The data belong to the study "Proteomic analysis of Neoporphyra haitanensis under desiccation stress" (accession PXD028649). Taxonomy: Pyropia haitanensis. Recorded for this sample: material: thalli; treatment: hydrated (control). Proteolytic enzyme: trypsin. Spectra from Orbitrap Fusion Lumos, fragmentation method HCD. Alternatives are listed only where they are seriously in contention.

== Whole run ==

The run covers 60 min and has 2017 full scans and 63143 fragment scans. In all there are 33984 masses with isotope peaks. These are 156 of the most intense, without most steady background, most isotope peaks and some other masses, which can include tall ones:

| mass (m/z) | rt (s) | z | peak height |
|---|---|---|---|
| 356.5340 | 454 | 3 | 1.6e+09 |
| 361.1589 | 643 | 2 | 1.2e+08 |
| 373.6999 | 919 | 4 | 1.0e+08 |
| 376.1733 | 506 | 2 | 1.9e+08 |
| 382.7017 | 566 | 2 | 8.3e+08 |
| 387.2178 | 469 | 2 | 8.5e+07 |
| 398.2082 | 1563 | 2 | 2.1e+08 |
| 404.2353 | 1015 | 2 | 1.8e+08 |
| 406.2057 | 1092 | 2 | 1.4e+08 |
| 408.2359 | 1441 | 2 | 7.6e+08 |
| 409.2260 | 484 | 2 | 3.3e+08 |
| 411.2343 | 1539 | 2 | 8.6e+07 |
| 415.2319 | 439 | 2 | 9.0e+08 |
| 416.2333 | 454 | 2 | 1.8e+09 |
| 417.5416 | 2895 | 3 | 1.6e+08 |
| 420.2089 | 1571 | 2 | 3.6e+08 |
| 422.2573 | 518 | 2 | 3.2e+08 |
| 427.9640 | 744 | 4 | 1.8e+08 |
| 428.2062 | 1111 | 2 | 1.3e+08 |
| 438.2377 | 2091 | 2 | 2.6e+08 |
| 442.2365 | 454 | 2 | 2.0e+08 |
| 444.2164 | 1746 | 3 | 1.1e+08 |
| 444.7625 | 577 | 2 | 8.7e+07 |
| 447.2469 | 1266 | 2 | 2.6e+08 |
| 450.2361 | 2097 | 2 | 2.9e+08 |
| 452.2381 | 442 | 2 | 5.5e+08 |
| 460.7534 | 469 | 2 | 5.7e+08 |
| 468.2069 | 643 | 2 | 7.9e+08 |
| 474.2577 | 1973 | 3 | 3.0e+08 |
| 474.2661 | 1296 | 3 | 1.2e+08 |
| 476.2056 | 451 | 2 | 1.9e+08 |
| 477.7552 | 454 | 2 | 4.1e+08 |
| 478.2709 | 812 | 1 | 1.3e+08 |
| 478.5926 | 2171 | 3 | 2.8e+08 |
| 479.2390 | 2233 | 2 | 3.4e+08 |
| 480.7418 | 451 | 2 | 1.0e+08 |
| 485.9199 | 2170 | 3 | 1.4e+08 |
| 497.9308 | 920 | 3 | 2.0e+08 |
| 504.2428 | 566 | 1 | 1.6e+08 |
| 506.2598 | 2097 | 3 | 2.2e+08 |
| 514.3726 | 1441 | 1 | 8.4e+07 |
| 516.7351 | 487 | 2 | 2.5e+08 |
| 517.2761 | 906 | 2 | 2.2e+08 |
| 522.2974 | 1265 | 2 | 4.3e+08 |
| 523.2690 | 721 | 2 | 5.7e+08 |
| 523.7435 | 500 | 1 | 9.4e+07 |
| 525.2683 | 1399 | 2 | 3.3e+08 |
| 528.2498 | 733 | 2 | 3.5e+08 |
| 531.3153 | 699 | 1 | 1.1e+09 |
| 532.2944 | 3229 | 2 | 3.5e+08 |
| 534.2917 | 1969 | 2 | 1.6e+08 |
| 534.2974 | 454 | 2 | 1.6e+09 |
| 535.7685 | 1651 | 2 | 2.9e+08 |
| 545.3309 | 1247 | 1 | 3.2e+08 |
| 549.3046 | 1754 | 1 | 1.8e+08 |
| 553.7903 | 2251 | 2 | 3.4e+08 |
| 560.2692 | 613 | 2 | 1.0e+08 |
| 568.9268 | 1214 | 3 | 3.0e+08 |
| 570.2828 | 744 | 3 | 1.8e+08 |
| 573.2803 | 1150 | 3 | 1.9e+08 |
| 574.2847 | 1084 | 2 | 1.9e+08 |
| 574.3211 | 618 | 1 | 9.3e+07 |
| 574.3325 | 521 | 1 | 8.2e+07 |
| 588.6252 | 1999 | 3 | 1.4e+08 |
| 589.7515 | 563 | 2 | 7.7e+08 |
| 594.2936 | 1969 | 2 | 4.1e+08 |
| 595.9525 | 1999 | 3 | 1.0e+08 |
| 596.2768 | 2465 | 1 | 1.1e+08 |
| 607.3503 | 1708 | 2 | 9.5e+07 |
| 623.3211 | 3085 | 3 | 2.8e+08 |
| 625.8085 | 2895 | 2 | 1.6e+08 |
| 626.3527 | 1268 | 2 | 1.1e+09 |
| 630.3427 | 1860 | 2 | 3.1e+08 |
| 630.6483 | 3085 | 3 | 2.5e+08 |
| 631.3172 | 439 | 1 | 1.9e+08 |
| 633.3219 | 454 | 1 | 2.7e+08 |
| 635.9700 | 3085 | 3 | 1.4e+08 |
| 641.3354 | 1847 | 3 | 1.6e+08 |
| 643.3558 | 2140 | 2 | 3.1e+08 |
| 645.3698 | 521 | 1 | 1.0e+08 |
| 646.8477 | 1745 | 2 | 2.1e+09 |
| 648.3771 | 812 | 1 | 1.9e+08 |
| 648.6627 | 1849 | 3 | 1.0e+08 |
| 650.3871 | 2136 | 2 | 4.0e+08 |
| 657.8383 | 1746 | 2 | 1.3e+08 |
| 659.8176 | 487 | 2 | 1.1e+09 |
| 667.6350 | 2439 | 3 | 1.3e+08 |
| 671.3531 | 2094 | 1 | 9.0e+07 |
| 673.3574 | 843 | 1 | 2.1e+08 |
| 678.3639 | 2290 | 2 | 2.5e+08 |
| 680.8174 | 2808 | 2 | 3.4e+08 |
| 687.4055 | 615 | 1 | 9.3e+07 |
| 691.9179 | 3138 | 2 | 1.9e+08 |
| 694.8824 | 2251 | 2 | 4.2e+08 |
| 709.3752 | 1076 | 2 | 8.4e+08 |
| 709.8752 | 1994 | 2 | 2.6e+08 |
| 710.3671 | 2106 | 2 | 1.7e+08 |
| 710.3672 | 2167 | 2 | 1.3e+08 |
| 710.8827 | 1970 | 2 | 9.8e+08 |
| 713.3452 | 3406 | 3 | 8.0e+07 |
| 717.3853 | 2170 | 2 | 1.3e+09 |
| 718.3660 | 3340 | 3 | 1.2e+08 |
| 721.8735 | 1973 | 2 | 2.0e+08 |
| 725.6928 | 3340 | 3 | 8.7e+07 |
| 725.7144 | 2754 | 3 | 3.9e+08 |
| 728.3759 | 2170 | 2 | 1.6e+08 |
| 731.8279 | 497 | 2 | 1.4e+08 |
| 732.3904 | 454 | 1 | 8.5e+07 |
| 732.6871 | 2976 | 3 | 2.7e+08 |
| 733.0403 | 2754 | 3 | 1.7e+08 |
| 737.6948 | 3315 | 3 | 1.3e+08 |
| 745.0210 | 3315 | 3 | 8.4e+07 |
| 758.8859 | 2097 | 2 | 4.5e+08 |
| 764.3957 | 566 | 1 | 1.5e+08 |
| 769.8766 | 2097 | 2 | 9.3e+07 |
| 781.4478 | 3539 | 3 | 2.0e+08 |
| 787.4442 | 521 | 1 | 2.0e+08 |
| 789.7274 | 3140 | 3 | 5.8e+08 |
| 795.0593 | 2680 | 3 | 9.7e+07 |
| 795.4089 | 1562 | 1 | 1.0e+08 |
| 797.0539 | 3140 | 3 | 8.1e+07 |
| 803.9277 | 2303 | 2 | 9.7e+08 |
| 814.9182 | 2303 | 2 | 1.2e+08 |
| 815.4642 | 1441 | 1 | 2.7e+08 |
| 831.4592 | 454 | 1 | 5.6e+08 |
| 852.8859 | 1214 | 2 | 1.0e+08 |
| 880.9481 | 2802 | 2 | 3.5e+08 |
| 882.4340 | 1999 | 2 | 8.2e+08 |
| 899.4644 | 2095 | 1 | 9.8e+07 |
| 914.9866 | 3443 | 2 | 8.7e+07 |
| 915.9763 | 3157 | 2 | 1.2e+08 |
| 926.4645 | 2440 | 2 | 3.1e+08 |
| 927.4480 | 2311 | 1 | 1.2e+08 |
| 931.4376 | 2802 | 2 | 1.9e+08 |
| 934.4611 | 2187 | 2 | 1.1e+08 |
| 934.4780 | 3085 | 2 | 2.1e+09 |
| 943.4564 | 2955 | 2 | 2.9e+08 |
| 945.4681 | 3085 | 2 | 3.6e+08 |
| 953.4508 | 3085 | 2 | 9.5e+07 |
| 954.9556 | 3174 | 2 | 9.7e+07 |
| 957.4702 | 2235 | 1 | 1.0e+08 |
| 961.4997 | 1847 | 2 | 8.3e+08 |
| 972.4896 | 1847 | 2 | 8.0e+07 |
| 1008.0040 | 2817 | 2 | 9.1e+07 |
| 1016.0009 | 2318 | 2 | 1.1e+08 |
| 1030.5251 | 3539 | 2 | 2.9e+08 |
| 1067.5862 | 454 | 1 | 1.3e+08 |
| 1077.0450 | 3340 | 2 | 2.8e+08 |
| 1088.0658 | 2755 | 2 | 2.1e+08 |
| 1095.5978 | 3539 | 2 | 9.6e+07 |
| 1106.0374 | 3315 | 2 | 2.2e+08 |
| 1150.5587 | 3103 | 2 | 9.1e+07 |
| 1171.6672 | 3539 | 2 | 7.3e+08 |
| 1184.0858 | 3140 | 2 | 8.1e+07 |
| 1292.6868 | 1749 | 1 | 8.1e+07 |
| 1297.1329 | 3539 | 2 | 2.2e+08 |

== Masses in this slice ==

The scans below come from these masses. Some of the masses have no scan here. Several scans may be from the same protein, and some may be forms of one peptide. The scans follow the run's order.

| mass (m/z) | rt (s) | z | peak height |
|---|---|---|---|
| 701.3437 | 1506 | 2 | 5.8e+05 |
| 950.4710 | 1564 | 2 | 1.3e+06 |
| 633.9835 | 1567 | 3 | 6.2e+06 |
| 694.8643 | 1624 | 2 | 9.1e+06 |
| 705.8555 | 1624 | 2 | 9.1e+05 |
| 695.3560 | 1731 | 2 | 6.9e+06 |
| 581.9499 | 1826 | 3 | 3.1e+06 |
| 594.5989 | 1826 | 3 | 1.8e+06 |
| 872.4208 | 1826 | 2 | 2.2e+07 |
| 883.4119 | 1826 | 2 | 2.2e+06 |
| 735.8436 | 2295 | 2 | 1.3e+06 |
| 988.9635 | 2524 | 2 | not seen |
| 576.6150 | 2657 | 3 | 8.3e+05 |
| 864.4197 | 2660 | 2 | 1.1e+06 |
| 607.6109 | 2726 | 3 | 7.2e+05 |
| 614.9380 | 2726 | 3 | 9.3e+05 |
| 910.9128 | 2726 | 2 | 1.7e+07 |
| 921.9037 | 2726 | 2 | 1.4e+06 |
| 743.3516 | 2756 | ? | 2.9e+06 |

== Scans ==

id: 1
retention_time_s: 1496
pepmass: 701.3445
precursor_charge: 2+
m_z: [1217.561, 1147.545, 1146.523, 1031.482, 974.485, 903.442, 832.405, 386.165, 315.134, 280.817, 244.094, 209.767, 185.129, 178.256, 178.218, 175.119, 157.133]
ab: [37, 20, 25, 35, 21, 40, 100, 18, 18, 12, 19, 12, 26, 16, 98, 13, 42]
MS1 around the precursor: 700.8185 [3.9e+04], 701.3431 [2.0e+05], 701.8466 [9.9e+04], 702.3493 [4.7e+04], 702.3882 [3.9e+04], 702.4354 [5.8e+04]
Annotation: a2 (157.133); y1 (175.119); b2 (185.129); internal-ADG (244.094); internal-ADGA (315.134); y7 (832.405); y8 (903.442); y9 (974.485); y10 (1031.482); y11 (1146.523); y12 (1217.561)
Ranked matches:
1) AIADGAAPSEAWSR (prob. 0.99)
Source protein: Photosystem II CP47 reaction center protein (psbB, Q1XDG4, Pyropia yezoensis)

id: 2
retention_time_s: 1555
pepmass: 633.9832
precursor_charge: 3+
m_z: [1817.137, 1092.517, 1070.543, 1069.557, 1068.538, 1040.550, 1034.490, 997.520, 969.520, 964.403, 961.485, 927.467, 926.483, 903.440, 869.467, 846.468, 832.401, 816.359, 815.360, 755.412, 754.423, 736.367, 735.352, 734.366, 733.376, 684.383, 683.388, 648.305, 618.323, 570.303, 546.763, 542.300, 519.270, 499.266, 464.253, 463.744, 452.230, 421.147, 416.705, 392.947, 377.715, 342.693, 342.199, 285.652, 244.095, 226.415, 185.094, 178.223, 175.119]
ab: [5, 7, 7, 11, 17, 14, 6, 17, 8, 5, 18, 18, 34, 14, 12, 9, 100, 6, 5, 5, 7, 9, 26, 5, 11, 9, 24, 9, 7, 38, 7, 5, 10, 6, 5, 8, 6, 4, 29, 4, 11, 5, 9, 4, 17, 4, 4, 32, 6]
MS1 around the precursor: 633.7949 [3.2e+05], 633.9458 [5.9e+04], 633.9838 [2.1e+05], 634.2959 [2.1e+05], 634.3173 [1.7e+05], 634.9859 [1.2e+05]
Against scan 1, the neutral mass is about 498.25 Da heavier. Shared peaks include that scan's y1, y7 and y8. Moved by the same mass: that scan's b2 to 683.388 (b6 here).
Annotation: y1 (175.119); internal-PS (185.094); internal-EN (244.095); b5^2+ (285.652); b6^2+ (342.199); b7^2+ (377.715); y7^2+ (416.705); y8^2+ (452.230); b9^2+ (463.744); b4 (499.266); y4 (519.270); b5 (570.303); y5 (648.305); b6 (683.388); y6 (735.352); b7 (754.423); y7-NH3 (815.360); y7 (832.401); b8 (869.467); y8 (903.440); b9 (926.483); a10 (969.520); b10 (997.520); a11 (1040.550); b11 (1068.538)
Ranked matches:
1) RVENAIADGAAPSEAWSR (prob. 0.99)
Source protein: Photosystem II CP47 reaction center protein (psbB, Q1XDG4, Pyropia yezoensis)

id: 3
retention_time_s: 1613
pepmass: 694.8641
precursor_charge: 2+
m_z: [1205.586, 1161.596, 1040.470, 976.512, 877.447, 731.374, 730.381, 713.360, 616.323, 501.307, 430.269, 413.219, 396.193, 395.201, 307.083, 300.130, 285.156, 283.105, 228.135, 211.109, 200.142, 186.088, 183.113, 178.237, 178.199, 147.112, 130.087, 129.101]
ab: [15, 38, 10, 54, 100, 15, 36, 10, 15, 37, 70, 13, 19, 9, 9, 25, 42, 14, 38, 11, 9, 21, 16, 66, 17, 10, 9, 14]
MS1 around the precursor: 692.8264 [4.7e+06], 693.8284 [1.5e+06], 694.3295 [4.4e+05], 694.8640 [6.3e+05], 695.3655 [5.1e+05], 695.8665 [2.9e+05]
Annotation: y1-H2O (129.101); y1-NH3 (130.087); y1 (147.112); internal-GQ (186.088); a2 (200.142); b2-NH3 (211.109); b2 (228.135); b3 (285.156); internal-NGQ (300.130); b4-H2O (395.201); b4-NH3 (396.193); b4 (413.219); y4 (430.269); y5 (501.307); y6 (616.323); y7-NH3 (713.360); y7 (730.381); y8 (877.447); y9 (976.512); y11 (1161.596)
Ranked matches:
1) LNGQVFNDAPSVK (prob. 0.99)
Source protein: Photosystem II CP47 reaction center protein (psbB, Q1XDG4, Pyropia yezoensis)

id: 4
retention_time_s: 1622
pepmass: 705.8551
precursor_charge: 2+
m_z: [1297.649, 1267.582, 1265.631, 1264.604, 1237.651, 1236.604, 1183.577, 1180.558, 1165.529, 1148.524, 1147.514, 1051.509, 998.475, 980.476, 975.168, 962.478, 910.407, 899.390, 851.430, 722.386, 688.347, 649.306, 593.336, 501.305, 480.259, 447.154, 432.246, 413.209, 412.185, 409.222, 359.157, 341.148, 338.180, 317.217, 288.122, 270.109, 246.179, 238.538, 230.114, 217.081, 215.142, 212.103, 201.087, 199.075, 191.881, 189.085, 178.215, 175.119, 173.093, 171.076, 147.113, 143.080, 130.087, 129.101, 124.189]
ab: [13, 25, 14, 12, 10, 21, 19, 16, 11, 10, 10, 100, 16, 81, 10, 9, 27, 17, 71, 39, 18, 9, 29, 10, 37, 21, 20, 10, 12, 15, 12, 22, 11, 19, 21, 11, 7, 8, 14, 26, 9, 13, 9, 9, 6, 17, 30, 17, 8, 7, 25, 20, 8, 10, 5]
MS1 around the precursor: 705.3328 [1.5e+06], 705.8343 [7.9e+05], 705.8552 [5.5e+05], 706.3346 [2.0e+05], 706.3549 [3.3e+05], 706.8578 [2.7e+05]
Relative to scan 3, the neutral mass is about 21.98 Da heavier. The peaks in common include scan 3's b4, y1 and y5. Shifted by that mass: scan 3's y9 to 998.475, y11 to 1183.577.
Annotation: y1-H2O (129.101); y1-NH3 (130.087); y1 (147.113); y2 (246.179); b4 (413.209); y5 (501.305); y12^2+ (649.306); b8 (910.407); y9-H2O (980.476); y9 (998.475); b11-H2O (1147.514); b11-H2O isotope (1148.524); b11 (1165.529); y11 (1183.577); a12 (1236.604); b12 (1264.604)
Ranked matches:
1) LNGQVFNDAPSVK with a sodium ion in place of a proton (+21.982 Da) (unlocalised) (prob. 0.90)
Source protein: Photosystem II CP47 reaction center protein (psbB, Q1XDG4, Pyropia yezoensis)

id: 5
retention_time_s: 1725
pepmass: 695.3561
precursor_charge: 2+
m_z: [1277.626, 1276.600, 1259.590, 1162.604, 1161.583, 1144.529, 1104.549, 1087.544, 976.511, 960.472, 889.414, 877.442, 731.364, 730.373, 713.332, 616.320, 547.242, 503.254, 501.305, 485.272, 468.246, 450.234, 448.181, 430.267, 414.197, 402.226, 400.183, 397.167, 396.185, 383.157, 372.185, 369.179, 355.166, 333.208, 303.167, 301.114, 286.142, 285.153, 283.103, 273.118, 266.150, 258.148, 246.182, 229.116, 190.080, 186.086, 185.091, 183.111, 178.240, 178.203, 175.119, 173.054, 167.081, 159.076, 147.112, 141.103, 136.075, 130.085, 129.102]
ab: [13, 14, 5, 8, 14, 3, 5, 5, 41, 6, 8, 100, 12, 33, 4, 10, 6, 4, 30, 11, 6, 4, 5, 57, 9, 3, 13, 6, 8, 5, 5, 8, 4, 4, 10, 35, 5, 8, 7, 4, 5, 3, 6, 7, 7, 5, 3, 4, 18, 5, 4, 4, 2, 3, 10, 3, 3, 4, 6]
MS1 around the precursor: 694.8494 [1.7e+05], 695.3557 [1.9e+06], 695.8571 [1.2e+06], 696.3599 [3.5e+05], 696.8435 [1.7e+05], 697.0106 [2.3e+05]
Relative to scan 3, the neutral mass is about 0.98 Da heavier. Shared peaks include scan 3's y1, y4, y5, y6, y7, y8, y9 and y11. Shifted by that mass: scan 3's b2 to 229.116, b3 to 286.142, b4 to 414.197.
Annotation: y1-H2O (129.102); y1-NH3 (130.085); y1 (147.112); internal-PS-H2O (167.081); internal-N(+0.98)G (173.054); internal-PS (185.091); internal-GQ (186.086); b2 (229.116); y2 (246.182); a3 (258.148); b3 (286.142); internal-N(+0.98)GQ (301.114); y3 (333.208); b4-H2O (396.185); b4-NH3 (397.167); internal-N(+0.98)GQV (400.183); b4 (414.197); y4 (430.267); internal-FNDA (448.181); y5 (501.305); y6 (616.320); y7-NH3 (713.332); y7 (730.373); y8 (877.442); b8 (889.414); y9 (976.511); y10-NH3 (1087.544); y10 (1104.549); b11 (1144.529); y11 (1161.583); y12-NH3 (1259.590); y12 (1276.600)
Ranked matches:
1) LN(+0.98)GQVFNDAPSVK (prob. 0.99)
Source protein: Photosystem II CP47 reaction center protein (psbB, Q1XDG4, Pyropia yezoensis)

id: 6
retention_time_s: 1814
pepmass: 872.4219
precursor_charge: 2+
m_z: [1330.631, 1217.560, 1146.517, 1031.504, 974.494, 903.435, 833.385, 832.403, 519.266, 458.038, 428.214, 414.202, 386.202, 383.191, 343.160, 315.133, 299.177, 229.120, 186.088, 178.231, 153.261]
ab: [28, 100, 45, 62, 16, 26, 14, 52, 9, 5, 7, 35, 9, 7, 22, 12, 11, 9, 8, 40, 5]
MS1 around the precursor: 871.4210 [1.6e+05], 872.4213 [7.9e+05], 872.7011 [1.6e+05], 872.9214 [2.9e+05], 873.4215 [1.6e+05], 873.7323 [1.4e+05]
Relative to scan 2, this peptide measures about 156.10 Da lighter. Shared peaks include that scan's y4, y7 and y8. Moved by the same mass: that scan's b4 to 343.160 (b3 here), b5 to 414.202 (b4 here).
Annotation: internal-NA (186.088); b2 (229.120); internal-ENA (315.133); b3 (343.160); a4 (386.202); b4 (414.202); internal-ENAI (428.214); y4 (519.266); y7 (832.403); y8 (903.435); y10 (1031.504); y11 (1146.517); y12 (1217.560); y13 (1330.631)
Ranked matches:
1) VENAIADGAAPSEAWSR (prob. 0.99)
Source protein: Photosystem II CP47 reaction center protein (psbB, Q1XDG4, Pyropia yezoensis)

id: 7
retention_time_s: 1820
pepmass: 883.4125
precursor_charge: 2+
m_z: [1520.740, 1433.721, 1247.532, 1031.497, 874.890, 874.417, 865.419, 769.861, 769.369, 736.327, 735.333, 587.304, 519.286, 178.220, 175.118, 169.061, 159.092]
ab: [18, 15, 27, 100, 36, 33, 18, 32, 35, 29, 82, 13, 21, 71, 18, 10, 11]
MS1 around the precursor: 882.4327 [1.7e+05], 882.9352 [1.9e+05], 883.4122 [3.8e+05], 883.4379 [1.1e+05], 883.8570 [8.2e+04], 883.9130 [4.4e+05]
Annotation: -
Ranked matches: no peptide assigned

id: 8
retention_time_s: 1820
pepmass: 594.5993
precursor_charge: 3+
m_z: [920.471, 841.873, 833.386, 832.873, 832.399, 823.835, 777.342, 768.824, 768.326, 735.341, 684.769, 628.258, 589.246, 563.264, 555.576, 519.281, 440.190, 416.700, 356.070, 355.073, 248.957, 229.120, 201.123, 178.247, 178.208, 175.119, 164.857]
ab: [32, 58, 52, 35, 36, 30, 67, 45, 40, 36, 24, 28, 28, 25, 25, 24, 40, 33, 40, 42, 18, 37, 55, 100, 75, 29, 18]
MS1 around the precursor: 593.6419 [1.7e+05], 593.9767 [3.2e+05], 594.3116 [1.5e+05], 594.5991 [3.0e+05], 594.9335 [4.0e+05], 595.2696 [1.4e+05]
Annotation: y1 (175.119); a2 (201.123); b2 (229.120); y7^2+ (416.700); y12^2+ (628.258); y6 (735.341); y15-H2O^2+ (768.326); y15-NH3^2+ (768.824); y15^2+ (777.342); y7 (832.399); y16^2+ (841.873)
Ranked matches:
1) VENAIADGAAPSEAWSR + a calcium ion in place of two protons (+37.947 Da) (site open) (prob. 0.40)
Source protein: Photosystem II CP47 reaction center protein (psbB, Q1XDG4, Pyropia yezoensis), if the peptide is right

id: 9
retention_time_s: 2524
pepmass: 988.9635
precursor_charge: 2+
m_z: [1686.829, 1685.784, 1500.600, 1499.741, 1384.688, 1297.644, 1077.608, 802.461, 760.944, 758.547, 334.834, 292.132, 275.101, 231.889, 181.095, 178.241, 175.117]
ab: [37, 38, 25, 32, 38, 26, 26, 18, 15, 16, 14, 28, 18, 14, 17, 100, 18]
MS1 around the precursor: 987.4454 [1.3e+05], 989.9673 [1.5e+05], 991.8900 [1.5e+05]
Annotation: y1 (175.117); b2-NH3 (275.101); b2 (292.132); y10 (1297.644); y11 (1384.688); y12 (1499.741); y13 (1685.784)
Ranked matches:
1) YQWDSGYFQQEIEKR (prob. 0.90)
Source protein: Photosystem II CP47 reaction center protein (psbB, Q1XDG4, Pyropia yezoensis)

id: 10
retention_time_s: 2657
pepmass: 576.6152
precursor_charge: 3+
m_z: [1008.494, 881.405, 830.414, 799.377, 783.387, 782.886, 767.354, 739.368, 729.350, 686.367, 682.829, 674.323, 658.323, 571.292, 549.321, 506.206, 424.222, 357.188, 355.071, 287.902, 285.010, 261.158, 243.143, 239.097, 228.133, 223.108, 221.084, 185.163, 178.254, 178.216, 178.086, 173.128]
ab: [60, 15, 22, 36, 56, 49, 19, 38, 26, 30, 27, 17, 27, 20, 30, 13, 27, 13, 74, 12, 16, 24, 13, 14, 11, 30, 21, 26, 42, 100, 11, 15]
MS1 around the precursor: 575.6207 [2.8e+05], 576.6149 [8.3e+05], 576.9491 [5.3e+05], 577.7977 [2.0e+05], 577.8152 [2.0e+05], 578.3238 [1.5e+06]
Annotation: a2 (223.108); y3 (261.158); y4 (424.222); y5 (571.292); y6 (658.323); y13-NH3^2+ (674.323); y13^2+ (682.829); y14^2+ (739.368); y15^2+ (782.886); y15^2+ isotope (783.387); y8 (830.414); b8-NH3 (881.405)
Ranked matches:
1) YSIEQVGVTASFYGGK + a sodium ion in place of a proton (+21.982 Da) (site open) (prob. 0.90)
Source protein: Photosystem II CP47 reaction center protein (psbB, Q1XDG4, Pyropia yezoensis)

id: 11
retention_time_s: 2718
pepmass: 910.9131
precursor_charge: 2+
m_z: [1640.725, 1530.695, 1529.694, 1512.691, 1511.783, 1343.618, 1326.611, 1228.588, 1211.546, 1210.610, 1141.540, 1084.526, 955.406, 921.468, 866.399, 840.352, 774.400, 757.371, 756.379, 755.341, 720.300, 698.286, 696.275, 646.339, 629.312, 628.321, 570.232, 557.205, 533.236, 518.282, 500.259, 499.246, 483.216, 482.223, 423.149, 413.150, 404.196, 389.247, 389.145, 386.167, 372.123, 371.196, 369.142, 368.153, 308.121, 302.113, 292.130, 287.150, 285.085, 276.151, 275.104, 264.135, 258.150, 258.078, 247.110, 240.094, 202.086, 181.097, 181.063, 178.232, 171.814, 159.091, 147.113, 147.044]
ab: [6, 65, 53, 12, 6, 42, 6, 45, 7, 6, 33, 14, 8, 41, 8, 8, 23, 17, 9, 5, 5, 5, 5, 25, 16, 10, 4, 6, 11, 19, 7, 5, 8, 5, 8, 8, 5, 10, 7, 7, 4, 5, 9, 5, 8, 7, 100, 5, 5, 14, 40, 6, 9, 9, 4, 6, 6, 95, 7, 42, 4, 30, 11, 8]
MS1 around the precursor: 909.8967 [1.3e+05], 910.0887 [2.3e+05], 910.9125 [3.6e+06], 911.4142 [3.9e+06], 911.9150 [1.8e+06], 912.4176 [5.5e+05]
Relative to scan 9, this peptide measures about 156.10 Da lighter. The peaks in common include scan 9's b2. Shifted by that mass: that scan's y10 to 1141.540 (y9 here), y11 to 1228.588 (y10 here), y12 to 1343.618 (y11 here), y13 to 1529.694 (y12 here).
Annotation: y1 (147.113); imm. W (159.091); y2-H2O (258.150); a2 (264.135); b2-NH3 (275.104); y2 (276.151); b2 (292.130); internal-WD (302.113); internal-QEI (371.196); internal-QQE (386.167); internal-WDS (389.145); internal-FQQ (404.196); internal-DSGY (423.149); y4 (518.282); internal-FQQE (533.236); y5-H2O (628.321); y5-NH3 (629.312); y5 (646.339); y6-H2O (756.379); y6-NH3 (757.371); y6 (774.400); y7 (921.468); y8 (1084.526); y9 (1141.540); y10-NH3 (1211.546); y10 (1228.588); y11 (1343.618); y12 (1529.694); y12 isotope (1530.695); y13-NH3 (1640.725)
Ranked matches:
1) YQWDSGYFQQEIEK (prob. 0.99)
Source protein: Photosystem II CP47 reaction center protein (psbB, Q1XDG4, Pyropia yezoensis)

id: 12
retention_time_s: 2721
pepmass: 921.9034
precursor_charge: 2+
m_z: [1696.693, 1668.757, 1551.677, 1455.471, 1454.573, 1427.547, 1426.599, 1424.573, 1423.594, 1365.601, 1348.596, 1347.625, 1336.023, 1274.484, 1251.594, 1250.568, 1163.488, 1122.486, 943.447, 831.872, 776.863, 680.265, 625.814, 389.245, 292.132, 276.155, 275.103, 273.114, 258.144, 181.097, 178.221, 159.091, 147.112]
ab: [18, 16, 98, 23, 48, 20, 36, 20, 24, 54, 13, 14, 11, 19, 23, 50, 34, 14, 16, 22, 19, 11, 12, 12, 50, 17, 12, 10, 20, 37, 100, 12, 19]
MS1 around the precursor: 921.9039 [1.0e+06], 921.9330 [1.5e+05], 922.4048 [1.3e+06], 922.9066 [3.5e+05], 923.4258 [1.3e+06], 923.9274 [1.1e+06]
Relative to scan 11, this peptide measures about 21.98 Da heavier. Recurring here: that scan's b2, y1 and y2. Shifted by that mass: that scan's y7 to 943.447, y10 to 1250.568, y11 to 1365.601, y12 to 1551.677.
Annotation: y1 (147.112); imm. W (159.091); y2-H2O (258.144); b2-NH3 (275.103); y2 (276.155); b2 (292.132); y3 (389.245); b5 (680.265); y13-NH3^2+ (831.872); y7 (943.447); y10 (1250.568); y11 (1365.601); b11 (1454.573); y12 (1551.677); b13 (1696.693)
Ranked matches:
1) YQWDSGYFQQEIEK plus a sodium ion in place of a proton (+21.982 Da), site not determined (prob. 0.90)
Source protein: Photosystem II CP47 reaction center protein (psbB, Q1XDG4, Pyropia yezoensis)

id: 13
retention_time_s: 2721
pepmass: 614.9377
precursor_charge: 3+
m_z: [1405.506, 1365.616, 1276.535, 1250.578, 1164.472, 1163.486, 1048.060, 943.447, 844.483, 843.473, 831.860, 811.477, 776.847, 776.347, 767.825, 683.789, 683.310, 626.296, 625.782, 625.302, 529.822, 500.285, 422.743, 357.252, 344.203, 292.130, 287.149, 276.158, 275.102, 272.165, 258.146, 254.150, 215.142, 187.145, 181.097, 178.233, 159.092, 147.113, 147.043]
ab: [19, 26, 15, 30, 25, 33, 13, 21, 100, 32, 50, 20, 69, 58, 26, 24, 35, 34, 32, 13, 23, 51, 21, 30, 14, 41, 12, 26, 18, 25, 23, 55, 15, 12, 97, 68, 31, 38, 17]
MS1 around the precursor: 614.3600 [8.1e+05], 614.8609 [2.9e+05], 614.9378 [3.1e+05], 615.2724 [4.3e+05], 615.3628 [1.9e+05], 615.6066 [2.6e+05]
Annotation: y1 (147.113); imm. W (159.092); y2-H2O (258.146); b2-NH3 (275.102); y2 (276.158); b2 (292.130); y10^2+ (625.782); y11^2+ (683.310); y12-NH3^2+ (767.825); y12^2+ (776.347); y12^2+ isotope (776.847); y13-NH3^2+ (831.860); y7 (943.447); y10 (1250.578); y11 (1365.616)
Ranked matches:
1) YQWDSGYFQQEIEK + a sodium ion in place of a proton (+21.982 Da) (site open) (prob. 0.40)
Source protein: Photosystem II CP47 reaction center protein (psbB, Q1XDG4, Pyropia yezoensis), if the peptide is right

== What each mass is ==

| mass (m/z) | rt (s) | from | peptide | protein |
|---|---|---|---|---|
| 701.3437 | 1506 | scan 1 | AIADGAAPSEAWSR | psbB |
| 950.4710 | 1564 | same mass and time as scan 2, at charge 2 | RVENAIADGAAPSEAWSR | psbB |
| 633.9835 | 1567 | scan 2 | RVENAIADGAAPSEAWSR | psbB |
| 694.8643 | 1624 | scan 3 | LNGQVFNDAPSVK | psbB |
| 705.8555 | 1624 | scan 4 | LNGQVFNDAPSVK with a sodium ion in place of a proton (+21.982 Da) (unlocalised) | psbB |
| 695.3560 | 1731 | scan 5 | LN(+0.98)GQVFNDAPSVK | psbB |
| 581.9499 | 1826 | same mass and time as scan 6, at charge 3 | VENAIADGAAPSEAWSR | psbB |
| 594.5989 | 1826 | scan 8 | VENAIADGAAPSEAWSR + a calcium ion in place of two protons (+37.947 Da) (site open) (only a guess) | psbB, if the peptide is right |
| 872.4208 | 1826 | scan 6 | VENAIADGAAPSEAWSR | psbB |
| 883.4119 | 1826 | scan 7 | unknown | - |
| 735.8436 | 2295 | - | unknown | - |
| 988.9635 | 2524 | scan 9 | YQWDSGYFQQEIEKR | psbB |
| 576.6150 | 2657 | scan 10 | YSIEQVGVTASFYGGK + a sodium ion in place of a proton (+21.982 Da) (site open) | psbB |
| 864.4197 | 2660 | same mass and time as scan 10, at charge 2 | YSIEQVGVTASFYGGK with a sodium ion in place of a proton (+21.982 Da); the site is not settled | psbB |
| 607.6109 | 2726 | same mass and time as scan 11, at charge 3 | YQWDSGYFQQEIEK | psbB |
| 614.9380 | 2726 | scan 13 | YQWDSGYFQQEIEK and a sodium ion in place of a proton (+21.982 Da), position not fixed by the fragments (only a guess) | psbB, if the peptide is right |
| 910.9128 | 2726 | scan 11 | YQWDSGYFQQEIEK | psbB |
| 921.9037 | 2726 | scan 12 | YQWDSGYFQQEIEK, carrying a sodium ion in place of a proton (+21.982 Da) at an undetermined site | psbB |
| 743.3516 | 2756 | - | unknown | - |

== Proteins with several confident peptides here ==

- Scans 1, 2, 3, 4, 5, 6, 9, 10, 11 and 12: 7 peptides of Photosystem II CP47 reaction center protein (psbB, Q1XDG4, Pyropia yezoensis). These scans cover residues 273-304 and 390-418 of its 509 residues. Scans 8 and 13 may belong here too.